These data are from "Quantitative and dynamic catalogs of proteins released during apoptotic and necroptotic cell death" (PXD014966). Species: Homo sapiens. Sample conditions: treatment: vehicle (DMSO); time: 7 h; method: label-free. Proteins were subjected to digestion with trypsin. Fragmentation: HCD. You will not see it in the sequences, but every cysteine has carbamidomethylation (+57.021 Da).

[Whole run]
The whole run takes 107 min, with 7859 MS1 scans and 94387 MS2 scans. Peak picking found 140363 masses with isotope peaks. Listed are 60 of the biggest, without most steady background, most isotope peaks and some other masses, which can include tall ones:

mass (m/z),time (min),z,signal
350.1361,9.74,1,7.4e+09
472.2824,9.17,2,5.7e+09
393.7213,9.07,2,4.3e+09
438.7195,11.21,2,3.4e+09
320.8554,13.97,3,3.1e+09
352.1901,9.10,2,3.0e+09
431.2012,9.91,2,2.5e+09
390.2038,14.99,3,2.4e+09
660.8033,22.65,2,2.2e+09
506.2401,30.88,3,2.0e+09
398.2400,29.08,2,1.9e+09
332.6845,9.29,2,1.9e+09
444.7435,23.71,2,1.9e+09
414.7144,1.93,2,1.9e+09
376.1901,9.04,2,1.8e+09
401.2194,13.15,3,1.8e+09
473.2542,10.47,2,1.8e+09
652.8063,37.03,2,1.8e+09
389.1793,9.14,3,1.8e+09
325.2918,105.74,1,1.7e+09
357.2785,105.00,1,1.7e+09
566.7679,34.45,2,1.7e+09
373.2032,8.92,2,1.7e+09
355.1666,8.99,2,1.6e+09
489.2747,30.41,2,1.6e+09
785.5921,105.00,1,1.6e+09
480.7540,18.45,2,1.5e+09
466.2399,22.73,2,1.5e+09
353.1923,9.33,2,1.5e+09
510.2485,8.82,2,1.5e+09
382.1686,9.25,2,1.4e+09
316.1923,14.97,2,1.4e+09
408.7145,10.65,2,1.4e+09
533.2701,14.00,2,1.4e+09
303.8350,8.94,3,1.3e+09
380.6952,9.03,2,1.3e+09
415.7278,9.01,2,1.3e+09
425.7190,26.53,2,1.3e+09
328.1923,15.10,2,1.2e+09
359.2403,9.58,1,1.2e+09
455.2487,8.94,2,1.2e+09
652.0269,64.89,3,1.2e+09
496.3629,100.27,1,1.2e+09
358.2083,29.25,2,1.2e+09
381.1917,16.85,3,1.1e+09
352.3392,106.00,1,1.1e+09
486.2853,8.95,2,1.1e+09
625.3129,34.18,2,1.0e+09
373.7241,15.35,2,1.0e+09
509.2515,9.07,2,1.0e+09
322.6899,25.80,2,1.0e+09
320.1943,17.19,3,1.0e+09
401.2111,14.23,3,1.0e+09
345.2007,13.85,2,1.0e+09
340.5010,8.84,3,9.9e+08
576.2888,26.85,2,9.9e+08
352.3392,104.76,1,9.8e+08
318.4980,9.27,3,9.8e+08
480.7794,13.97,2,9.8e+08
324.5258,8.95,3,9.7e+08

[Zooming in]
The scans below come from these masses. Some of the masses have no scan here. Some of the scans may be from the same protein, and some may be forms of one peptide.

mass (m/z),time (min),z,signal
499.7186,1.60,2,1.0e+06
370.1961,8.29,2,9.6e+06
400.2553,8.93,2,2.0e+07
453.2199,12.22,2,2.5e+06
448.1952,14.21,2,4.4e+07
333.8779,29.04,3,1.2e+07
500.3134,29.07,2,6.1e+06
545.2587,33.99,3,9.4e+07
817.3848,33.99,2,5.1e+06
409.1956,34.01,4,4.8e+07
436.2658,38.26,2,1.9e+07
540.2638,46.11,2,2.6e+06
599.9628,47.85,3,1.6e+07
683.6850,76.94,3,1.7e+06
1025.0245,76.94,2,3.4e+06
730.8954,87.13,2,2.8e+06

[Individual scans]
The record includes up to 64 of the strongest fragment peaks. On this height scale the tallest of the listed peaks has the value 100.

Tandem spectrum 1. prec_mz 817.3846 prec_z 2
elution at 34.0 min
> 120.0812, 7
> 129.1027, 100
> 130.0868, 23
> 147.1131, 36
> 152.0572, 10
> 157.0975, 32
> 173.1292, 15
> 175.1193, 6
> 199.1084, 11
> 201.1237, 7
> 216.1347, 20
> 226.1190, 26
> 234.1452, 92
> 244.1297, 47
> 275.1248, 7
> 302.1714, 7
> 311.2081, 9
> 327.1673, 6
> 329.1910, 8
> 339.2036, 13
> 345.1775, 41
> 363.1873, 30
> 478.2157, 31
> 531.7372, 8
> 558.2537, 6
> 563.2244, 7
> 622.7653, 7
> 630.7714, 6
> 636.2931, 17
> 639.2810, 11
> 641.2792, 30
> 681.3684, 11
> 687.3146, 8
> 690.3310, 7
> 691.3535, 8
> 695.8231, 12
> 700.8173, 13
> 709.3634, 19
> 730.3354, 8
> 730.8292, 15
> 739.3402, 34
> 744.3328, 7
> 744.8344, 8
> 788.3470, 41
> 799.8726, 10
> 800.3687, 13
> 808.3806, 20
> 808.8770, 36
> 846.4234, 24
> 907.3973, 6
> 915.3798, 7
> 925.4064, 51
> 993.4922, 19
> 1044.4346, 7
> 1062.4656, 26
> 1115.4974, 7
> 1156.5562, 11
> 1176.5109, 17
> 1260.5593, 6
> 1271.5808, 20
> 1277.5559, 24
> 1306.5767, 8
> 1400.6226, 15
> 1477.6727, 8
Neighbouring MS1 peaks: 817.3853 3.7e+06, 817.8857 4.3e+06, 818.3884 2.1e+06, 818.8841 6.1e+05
Putative peptide: GVSLTNHHFYDESK
Conf.: confident
Assignments: 147.11 y1, 234.15 y2, 363.19 y3, 478.22 y4, 641.28 y5, 788.35 y6, 925.41 y7, 1062.47 y8, 531.74 y8++, 1176.51 y9, 1277.56 y10, 639.28 y10++, 695.82 y11++, 1477.67 y12, 739.34 y12++, 157.10 b2, 244.13 b3, 709.36 b7, 846.42 b8, 993.49 b9, 1156.56 b10, 1271.58 b11, 636.29 b11++, 1400.62 b12, 700.82 b12++, 744.33 b13++, 130.09 y1-NH3, 345.18 y3-H2O, 907.40 y7-H2O, 630.77 y10-NH3++, 687.31 y11-NH3++, 730.34 y12-H2O++, 730.83 y12-NH3++, 226.12 b3-H2O, 339.20 b4-H2O, 691.35 b7-H2O, 129.10 a2, 216.13 a3, 681.37 a7, 808.38 p-H2O++, 808.88 p-NH3++, 173.13 internal SL-CO, 201.12 internal SL, 275.12 internal HH, 302.17 internal SLT, 563.22 internal HFYD, 120.08 imm F, 744.83 b13++ isotope

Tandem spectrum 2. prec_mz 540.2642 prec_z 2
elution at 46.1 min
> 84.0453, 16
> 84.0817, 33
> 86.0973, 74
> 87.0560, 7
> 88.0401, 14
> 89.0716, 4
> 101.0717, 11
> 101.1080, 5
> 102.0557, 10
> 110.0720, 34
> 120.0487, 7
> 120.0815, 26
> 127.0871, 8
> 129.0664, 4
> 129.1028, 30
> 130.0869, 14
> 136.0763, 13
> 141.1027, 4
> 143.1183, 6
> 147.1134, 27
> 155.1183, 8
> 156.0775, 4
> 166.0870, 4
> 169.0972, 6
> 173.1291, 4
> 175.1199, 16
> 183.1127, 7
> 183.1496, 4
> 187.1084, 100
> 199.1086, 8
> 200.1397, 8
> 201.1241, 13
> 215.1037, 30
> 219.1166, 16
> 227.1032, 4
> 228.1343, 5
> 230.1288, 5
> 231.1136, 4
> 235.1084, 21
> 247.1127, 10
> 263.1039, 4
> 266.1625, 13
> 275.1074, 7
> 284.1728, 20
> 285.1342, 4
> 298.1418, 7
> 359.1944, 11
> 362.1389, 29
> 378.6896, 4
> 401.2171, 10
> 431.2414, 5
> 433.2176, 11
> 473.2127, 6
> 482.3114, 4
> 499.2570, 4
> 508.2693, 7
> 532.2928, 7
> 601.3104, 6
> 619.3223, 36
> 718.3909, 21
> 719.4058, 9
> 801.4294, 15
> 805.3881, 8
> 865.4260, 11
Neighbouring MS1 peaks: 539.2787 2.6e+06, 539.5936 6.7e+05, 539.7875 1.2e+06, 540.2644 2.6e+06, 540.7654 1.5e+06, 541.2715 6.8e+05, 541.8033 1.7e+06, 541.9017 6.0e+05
Putative peptide: DVM(ox)VSTFHK
Conf.: confident
Assignments: 147.11 y1, 284.17 y2, 431.24 y3, 532.29 y4, 619.32 y5, 718.39 y6, 865.43 y7, 433.22 y7++, 215.10 b2, 362.14 b3, 129.10 y1-H2O, 130.09 y1-NH3, 266.16 y2-H2O, 601.31 y5-H2O, 801.43 y7-CH4SO, 401.22 y7-CH4SO++, 298.14 b3-CH4SO, 88.04 a1, 187.11 a2, 508.27 p-CH4SO++, 219.12 internal VM(ox)-CO, 247.11 internal VM(ox), 285.13 internal FH, 473.21 internal STFH, 84.08 imm K-NH3, 101.11 imm K, 110.07 imm H, 120.08 imm F

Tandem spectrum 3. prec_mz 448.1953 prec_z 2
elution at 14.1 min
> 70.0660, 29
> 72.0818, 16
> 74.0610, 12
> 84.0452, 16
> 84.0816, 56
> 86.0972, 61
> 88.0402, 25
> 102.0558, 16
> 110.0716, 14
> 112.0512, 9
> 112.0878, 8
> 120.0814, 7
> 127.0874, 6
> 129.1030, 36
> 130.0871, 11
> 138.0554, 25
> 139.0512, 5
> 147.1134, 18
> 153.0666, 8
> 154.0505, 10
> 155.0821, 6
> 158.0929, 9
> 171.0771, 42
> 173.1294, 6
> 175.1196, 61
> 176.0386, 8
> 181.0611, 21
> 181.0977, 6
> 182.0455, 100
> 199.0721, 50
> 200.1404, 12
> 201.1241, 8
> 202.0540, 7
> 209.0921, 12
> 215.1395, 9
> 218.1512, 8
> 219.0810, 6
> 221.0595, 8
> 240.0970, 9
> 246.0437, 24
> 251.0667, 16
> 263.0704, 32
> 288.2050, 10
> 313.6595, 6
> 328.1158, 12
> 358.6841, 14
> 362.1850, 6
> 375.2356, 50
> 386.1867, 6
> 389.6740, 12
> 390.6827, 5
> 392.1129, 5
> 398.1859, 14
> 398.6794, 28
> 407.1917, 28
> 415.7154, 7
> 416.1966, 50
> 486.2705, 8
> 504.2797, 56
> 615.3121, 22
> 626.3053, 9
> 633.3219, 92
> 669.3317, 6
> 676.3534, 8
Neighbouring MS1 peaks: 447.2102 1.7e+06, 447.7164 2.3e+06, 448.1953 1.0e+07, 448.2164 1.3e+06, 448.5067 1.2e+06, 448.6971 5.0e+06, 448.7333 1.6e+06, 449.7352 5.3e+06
Putative peptide: DM(ox)EESIR
Conf.: confident
Assignments: 175.12 y1, 288.21 y2, 375.24 y3, 504.28 y4, 633.32 y5, 390.68 y6++, 263.07 b2, 392.11 b3, 158.09 y1-NH3, 486.27 y4-H2O, 615.31 y5-H2O, 358.68 y6-CH4SO++, 199.07 b2-CH4SO, 328.12 b3-CH4SO, 88.04 a1, 416.20 p-CH4SO++, 84.05 imm E-H2O, 86.10 imm L/I, 102.06 imm E, 112.09 imm R-NH3

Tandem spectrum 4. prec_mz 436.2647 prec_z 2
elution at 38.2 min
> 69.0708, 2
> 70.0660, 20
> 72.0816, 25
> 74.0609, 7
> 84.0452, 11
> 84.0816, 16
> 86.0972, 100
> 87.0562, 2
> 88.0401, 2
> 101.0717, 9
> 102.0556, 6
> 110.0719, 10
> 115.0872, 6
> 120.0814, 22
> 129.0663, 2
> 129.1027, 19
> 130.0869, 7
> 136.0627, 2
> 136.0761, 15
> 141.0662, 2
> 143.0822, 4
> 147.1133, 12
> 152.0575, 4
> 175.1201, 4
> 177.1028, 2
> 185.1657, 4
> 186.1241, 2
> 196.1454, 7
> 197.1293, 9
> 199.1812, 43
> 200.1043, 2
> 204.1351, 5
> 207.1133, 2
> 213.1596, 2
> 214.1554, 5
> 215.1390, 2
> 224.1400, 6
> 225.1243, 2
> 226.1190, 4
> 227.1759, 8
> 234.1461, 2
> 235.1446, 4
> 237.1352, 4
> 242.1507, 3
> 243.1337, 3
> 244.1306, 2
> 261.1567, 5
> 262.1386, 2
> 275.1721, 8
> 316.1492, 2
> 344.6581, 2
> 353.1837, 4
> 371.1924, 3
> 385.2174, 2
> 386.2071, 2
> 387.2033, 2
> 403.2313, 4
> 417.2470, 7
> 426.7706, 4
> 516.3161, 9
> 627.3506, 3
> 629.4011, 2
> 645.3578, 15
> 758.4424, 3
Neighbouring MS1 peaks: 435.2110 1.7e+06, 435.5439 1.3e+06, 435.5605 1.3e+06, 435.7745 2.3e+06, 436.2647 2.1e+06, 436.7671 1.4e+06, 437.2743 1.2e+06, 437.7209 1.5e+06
Putative peptide: LIELQAGK
Conf.: confident
Assignments: 147.11 y1, 204.14 y2, 275.17 y3, 403.23 y4, 516.32 y5, 645.36 y6, 758.44 y7, 227.18 b2, 129.10 y1-H2O, 130.09 y1-NH3, 186.12 y2-H2O, 385.22 y4-H2O, 386.21 y4-NH3, 627.35 y6-H2O, 199.18 a2, 129.07 internal AG, 200.10 internal QA, 214.16 internal LQ-CO, 215.14 internal IE-CO, 225.12 internal IE-H2O, 242.15 internal LQ, 243.13 internal IE, 353.18 internal ELQ-H2O, 371.19 internal ELQ, 84.05 imm E-H2O, 84.08 imm K-NH3, 86.10 imm L/I, 101.07 imm Q, 102.06 imm E

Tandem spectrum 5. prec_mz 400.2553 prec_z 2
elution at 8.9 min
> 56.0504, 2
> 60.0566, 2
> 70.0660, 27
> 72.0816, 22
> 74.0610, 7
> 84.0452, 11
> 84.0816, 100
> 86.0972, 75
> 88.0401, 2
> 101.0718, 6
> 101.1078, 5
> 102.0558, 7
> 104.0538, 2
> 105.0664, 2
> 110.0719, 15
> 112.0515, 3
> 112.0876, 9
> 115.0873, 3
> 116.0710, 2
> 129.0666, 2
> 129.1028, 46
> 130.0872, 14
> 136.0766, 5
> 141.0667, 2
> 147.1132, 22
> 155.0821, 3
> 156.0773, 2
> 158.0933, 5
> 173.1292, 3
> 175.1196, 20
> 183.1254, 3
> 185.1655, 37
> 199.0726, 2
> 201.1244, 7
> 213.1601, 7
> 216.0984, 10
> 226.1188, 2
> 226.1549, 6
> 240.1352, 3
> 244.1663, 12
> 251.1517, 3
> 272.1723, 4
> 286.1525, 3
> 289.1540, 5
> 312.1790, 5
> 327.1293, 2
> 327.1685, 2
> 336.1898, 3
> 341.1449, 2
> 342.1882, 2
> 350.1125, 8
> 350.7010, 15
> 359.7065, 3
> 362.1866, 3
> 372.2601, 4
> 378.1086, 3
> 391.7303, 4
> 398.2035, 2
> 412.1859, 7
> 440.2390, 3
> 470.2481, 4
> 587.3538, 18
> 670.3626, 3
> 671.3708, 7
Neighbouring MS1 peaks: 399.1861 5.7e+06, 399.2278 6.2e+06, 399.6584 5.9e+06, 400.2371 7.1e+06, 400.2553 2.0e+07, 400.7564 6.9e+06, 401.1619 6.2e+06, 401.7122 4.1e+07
Putative peptide: LVSQKPK
Conf.: fairly confident
Assignments: 147.11 y1, 244.17 y2, 372.26 y3, 587.35 y5, 213.16 b2, 129.10 y1-H2O, 130.09 y1-NH3, 226.15 y2-H2O, 185.17 a2, 70.07 imm P, 72.08 imm V, 84.05 imm Q-NH3, 84.08 imm K-NH3, 86.10 imm L/I, 101.07 imm Q, 101.11 imm K

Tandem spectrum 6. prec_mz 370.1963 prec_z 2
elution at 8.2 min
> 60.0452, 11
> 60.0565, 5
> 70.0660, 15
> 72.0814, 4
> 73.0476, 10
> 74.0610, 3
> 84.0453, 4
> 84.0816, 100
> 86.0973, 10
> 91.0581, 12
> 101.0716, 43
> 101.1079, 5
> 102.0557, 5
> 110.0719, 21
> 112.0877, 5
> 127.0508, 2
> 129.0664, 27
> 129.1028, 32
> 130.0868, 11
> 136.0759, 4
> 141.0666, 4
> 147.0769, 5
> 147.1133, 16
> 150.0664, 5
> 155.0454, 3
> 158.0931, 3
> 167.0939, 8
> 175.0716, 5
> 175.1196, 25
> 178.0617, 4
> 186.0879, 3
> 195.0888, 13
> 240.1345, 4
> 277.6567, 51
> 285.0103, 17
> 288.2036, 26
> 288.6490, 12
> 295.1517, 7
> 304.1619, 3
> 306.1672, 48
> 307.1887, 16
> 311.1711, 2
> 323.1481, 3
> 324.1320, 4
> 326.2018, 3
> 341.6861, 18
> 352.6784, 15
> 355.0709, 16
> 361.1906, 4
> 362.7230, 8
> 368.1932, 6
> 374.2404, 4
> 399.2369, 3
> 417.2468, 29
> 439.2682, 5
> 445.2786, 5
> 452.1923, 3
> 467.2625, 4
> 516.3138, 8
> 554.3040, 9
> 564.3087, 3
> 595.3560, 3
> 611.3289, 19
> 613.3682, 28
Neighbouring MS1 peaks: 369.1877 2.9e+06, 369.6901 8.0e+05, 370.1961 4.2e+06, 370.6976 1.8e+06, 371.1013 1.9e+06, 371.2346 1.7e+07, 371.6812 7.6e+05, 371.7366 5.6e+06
Putative peptide: GAGHEIR
Conf.: confident
Assignments: 175.12 y1, 288.20 y2, 417.25 y3, 554.30 y4, 277.66 y4++, 611.33 y5, 306.17 y5++, 341.69 y6++, 129.07 b2, 186.09 b3, 323.15 b4, 452.19 b5, 399.24 y3-H2O, 101.07 a2, 158.09 a3, 295.15 a4, 361.19 p-H2O++, 167.09 internal GH-CO, 195.09 internal GH, 324.13 internal GHE, 84.05 imm E-H2O, 86.10 imm L/I, 102.06 imm E, 110.07 imm H, 112.09 imm R-NH3

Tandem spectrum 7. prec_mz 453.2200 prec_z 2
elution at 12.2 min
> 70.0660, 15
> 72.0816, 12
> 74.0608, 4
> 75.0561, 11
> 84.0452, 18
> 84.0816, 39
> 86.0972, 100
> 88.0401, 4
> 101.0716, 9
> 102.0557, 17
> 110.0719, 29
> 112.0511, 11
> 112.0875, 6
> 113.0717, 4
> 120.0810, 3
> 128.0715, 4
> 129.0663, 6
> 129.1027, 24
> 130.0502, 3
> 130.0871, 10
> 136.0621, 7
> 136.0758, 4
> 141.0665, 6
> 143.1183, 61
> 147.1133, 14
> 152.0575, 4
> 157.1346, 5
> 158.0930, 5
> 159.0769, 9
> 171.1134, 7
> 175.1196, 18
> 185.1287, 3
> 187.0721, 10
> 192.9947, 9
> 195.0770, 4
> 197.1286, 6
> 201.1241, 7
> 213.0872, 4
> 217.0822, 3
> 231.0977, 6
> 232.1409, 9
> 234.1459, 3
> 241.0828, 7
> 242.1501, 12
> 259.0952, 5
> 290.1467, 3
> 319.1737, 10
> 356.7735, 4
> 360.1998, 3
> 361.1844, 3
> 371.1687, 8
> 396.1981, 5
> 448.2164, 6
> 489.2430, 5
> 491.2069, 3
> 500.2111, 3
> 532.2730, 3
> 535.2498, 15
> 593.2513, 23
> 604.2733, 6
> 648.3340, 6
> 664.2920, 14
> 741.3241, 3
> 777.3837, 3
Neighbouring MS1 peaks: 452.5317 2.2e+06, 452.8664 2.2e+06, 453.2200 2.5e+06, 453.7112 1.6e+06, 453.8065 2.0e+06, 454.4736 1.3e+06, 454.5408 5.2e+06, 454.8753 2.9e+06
Putative peptide: GALASSEDR
Conf.: leaning
Assignments: 175.12 y1, 290.15 y2, 593.25 y5, 664.29 y6, 777.38 y7, 129.07 b2, 242.15 b3, 158.09 y1-NH3, 101.07 a2, 84.05 imm E-H2O, 86.10 imm L/I, 88.04 imm D, 102.06 imm E, 112.09 imm R-NH3

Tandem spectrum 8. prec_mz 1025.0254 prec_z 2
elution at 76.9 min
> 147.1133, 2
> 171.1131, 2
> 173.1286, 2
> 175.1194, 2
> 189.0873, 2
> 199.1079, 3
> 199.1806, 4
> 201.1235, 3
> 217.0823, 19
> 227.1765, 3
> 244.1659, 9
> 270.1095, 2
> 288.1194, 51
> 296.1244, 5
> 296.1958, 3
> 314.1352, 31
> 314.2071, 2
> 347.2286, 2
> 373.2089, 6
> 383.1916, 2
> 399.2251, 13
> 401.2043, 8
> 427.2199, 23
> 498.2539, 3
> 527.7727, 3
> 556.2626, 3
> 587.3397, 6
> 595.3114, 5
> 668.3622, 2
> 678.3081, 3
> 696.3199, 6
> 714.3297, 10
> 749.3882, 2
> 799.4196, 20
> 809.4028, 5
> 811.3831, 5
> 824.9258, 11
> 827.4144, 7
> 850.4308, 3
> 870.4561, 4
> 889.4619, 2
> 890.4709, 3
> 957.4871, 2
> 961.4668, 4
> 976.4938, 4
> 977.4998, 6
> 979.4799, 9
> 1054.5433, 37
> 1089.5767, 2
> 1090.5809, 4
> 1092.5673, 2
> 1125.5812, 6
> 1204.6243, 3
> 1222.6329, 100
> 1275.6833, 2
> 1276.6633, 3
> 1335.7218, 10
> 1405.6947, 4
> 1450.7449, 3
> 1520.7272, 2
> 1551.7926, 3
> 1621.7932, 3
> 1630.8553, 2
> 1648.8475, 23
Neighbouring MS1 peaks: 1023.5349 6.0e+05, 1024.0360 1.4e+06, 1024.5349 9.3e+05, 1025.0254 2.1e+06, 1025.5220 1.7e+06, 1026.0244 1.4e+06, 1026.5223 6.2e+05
Putative peptide: SEALPTDLPAPSAPDLTEPK
Conf.: confident
Assignments: 147.11 y1, 244.17 y2, 373.21 y3, 587.34 y5, 799.42 y7, 870.46 y8, 957.49 y9, 1054.54 y10, 527.77 y10++, 1125.58 y11, 1222.63 y12, 1335.72 y13, 668.36 y13++, 1450.74 y14, 1551.79 y15, 1648.85 y16, 824.93 y16++, 217.08 b2, 288.12 b3, 401.20 b4, 498.25 b5, 714.33 b7, 827.41 b8, 1092.57 b11, 1204.62 y12-H2O, 270.11 b3-H2O, 383.19 b4-H2O, 696.32 b7-H2O, 809.40 b8-H2O, 977.50 b10-H2O, 189.09 a2, 171.11 internal PT-CO, 199.11 internal PT, 296.12 internal PTD-H2O, 314.14 internal PTD, 427.22 internal LPTD, 556.26 internal PDLTE, 595.31 internal PTDLPA
Further peaks fit a co-eluting peptide: LISLTDENALSGNEELTVK [z=2] - 227.18 b2, 314.21 b3, 347.23 y3, 889.46 y8, 976.49 y9, 1089.58 y10

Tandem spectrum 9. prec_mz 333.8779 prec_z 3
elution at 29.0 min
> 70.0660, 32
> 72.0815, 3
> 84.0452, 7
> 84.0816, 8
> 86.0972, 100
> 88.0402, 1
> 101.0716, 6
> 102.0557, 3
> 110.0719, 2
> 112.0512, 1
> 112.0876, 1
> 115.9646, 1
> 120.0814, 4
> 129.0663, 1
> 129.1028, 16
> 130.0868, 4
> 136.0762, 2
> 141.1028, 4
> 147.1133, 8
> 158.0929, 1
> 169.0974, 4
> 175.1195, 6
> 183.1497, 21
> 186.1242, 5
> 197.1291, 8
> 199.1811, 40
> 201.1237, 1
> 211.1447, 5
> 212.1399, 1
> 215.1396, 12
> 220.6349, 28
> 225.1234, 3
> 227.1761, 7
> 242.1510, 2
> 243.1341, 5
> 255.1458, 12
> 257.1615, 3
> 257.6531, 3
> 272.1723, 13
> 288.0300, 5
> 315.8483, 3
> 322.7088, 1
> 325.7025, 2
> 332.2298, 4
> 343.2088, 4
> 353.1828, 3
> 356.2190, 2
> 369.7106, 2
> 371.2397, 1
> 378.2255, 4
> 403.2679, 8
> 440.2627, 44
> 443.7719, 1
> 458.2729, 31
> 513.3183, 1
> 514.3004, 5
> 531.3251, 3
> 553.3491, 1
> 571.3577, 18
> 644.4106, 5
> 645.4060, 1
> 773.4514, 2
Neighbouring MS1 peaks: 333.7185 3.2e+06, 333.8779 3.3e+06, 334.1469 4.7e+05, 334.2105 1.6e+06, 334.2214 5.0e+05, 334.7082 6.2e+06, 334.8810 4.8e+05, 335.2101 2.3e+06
Compared with scan 4, the neutral mass is about 128.10 Da heavier. Recurring here: scan 4's b2 and y1. Shifted by that mass: that scan's y2 to 332.23 (y3 here), y3 to 403.27 (y4 here), y4 to 531.33 (y5 here), y5 to 644.41 (y6 here), y6 to 773.45 (y7 here).
Putative peptide: LIELQAGKK
Conf.: confident
Assignments: 147.11 y1, 332.23 y3, 403.27 y4, 531.33 y5, 644.41 y6, 322.71 y6++, 773.45 y7, 443.77 y8++, 227.18 b2, 356.22 b3, 129.10 y1-H2O, 130.09 y1-NH3, 514.30 y5-NH3, 257.65 y5-NH3++, 378.23 y7-H2O++, 199.18 a2, 257.16 internal AGK, 84.05 imm E-H2O, 84.08 imm K-NH3, 86.10 imm L/I, 101.07 imm Q, 102.06 imm E

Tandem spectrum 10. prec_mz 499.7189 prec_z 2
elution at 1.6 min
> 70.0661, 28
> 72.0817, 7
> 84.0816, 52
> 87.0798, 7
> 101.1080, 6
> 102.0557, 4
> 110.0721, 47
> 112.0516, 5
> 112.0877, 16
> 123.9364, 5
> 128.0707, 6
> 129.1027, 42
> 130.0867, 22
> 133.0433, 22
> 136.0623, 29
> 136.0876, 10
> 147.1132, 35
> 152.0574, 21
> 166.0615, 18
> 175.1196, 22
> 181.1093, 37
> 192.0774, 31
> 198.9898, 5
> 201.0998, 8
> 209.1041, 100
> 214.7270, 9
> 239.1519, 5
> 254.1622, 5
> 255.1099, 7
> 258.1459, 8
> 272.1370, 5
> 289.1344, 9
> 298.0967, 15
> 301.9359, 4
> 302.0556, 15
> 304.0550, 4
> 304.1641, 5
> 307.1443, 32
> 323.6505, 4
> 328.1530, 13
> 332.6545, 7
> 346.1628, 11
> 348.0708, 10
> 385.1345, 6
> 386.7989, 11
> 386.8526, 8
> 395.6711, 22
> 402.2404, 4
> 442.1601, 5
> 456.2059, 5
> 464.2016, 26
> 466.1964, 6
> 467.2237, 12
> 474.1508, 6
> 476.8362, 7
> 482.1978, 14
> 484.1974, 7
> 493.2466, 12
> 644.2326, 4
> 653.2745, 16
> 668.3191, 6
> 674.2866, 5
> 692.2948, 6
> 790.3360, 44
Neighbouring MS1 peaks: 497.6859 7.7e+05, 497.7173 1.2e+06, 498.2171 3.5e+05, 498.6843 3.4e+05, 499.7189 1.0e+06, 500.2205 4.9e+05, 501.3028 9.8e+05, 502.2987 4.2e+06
Putative peptide: AHHCSVCK
Conf.: confident
Assignments: 147.11 y1, 307.14 y2, 493.25 y4, 653.27 y5, 790.34 y6, 395.67 y6++, 464.20 y7++, 209.10 b2, 346.16 b3, 692.29 b6, 129.10 y1-H2O, 130.09 y1-NH3, 289.13 y2-H2O, 328.15 b3-H2O, 674.29 b6-H2O, 181.11 a2, 298.10 internal HC, 484.20 internal HCSV, 72.08 imm V, 84.08 imm K-NH3, 101.11 imm K, 110.07 imm H, 133.04 imm C(cam)

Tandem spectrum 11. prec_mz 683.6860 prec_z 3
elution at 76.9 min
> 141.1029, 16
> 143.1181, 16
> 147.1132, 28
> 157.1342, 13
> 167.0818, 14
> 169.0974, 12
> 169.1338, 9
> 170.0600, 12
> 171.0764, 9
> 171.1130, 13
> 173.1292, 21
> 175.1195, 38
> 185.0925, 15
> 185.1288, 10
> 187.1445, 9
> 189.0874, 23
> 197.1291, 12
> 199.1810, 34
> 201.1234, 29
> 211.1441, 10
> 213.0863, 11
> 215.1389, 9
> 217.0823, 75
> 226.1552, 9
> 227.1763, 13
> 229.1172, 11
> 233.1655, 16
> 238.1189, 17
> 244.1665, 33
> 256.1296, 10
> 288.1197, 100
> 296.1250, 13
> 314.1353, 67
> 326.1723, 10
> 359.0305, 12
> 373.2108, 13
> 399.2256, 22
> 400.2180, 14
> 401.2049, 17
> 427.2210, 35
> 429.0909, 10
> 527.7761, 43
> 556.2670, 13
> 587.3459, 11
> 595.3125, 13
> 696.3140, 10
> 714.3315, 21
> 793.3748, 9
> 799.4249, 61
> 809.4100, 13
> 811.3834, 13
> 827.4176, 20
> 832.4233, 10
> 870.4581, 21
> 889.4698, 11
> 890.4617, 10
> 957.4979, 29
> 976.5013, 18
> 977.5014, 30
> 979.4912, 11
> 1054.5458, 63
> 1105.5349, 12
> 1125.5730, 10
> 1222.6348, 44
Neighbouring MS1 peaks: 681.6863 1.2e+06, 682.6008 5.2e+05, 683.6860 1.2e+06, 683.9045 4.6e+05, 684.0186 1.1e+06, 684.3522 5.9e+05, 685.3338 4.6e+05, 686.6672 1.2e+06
Same neutral mass as scan 8, in a different charge state and at about the same time. The peaks in common include scan 8's y5, y7, y8, y9, y10, y10++, y11 and y12.
Putative peptide: SEALPTDLPAPSAPDLTEPK
Conf.: confident
Assignments: 147.11 y1, 244.17 y2, 373.21 y3, 587.35 y5, 799.42 y7, 400.22 y7++, 870.46 y8, 957.50 y9, 1054.55 y10, 527.78 y10++, 1125.57 y11, 1222.63 y12, 217.08 b2, 288.12 b3, 401.20 b4, 714.33 b7, 827.42 b8, 226.16 y2-H2O, 229.12 y4-NH3++, 427.22 y8-NH3++, 696.31 b7-H2O, 809.41 b8-H2O, 977.50 b10-H2O, 189.09 a2, 141.10 internal PA-CO, 157.13 internal AL-CO, 167.08 internal PS-H2O, 169.10 internal PA, 185.09 internal PS, 185.13 internal AL, 187.14 internal LT-CO, 197.13 internal LT-H2O, 211.14 internal LP, 213.09 internal PD, 215.14 internal LT, 238.12 internal APS-H2O, 256.13 internal APS, 296.13 internal PTD-H2O, 314.14 internal PTD, 326.17 internal DLP, 556.27 internal PDLTE, 595.31 internal PTDLPA

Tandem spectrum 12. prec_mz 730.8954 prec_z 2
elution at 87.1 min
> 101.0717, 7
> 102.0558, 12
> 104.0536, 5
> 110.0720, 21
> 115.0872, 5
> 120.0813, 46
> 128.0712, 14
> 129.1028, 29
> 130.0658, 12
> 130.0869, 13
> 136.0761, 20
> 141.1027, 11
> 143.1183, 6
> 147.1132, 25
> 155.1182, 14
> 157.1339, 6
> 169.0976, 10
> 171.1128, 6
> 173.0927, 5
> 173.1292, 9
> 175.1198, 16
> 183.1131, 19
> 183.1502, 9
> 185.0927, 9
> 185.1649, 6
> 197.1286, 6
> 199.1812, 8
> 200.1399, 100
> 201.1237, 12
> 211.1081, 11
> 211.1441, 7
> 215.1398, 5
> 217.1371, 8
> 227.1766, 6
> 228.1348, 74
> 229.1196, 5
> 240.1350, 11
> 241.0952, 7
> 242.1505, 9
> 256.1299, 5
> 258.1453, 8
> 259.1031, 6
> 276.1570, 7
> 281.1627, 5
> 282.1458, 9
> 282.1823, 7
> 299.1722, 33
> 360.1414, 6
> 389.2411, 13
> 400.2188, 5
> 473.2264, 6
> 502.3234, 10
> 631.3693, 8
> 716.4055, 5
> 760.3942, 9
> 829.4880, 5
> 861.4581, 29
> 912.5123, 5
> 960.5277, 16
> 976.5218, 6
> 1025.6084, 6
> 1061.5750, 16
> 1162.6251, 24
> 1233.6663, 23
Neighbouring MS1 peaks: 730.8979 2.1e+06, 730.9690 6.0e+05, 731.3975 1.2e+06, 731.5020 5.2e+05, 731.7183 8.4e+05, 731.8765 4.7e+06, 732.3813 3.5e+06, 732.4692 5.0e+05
Putative peptide: NLATTVTEEILEK
Conf.: confident
Assignments: 147.11 y1, 276.16 y2, 389.24 y3, 502.32 y4, 631.37 y5, 861.46 y7, 960.53 y8, 1061.58 y9, 1162.63 y10, 1233.67 y11, 228.13 b2, 299.17 b3, 400.22 b4, 129.10 y1-H2O, 130.09 y1-NH3, 258.15 y2-H2O, 211.11 b2-NH3, 281.16 b3-H2O, 282.15 b3-NH3, 200.14 a2, 173.09 internal AT, 173.13 internal TV-CO, 183.11 internal TV-H2O, 199.18 internal IL-CO, 201.12 internal TV, 227.18 internal IL, 360.14 internal TEE, 473.23 internal TEEI, 102.06 imm E

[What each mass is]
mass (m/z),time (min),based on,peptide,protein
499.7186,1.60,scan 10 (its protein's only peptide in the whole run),AHHCSVCK,ZDHHC3 (rests on one peptide)
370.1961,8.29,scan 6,GAGHEIR,CYRIB
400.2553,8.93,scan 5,LVSQKPK,PRKCSH
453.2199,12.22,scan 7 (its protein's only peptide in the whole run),GALASSEDR (uncertain),"TAPBPL, if the peptide is right (rests on one peptide)"
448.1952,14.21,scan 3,DM(ox)EESIR,PRKCSH
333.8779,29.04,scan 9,LIELQAGKK,PRKCSH
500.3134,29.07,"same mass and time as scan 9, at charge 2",LIELQAGKK,PRKCSH
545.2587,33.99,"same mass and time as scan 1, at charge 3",GVSLTNHHFYDESK,PRKCSH
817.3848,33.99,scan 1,GVSLTNHHFYDESK,PRKCSH
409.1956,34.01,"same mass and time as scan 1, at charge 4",GVSLTNHHFYDESK,PRKCSH
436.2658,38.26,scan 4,LIELQAGK,PRKCSH
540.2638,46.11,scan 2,DVM(ox)VSTFHK,S100A4
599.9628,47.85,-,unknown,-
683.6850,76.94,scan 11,SEALPTDLPAPSAPDLTEPK,PRKCSH
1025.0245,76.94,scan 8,SEALPTDLPAPSAPDLTEPK,PRKCSH
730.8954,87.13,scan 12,NLATTVTEEILEK,HNRNPR

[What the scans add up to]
- Scans 1, 3, 4, 5, 8, 9 and 11: 6 peptides of Glucosidase 2 subunit beta (PRKCSH, P14314). These scans cover residues 22-35, 159-167, 282-301, 386-392 and 432-438 of its 528 residues.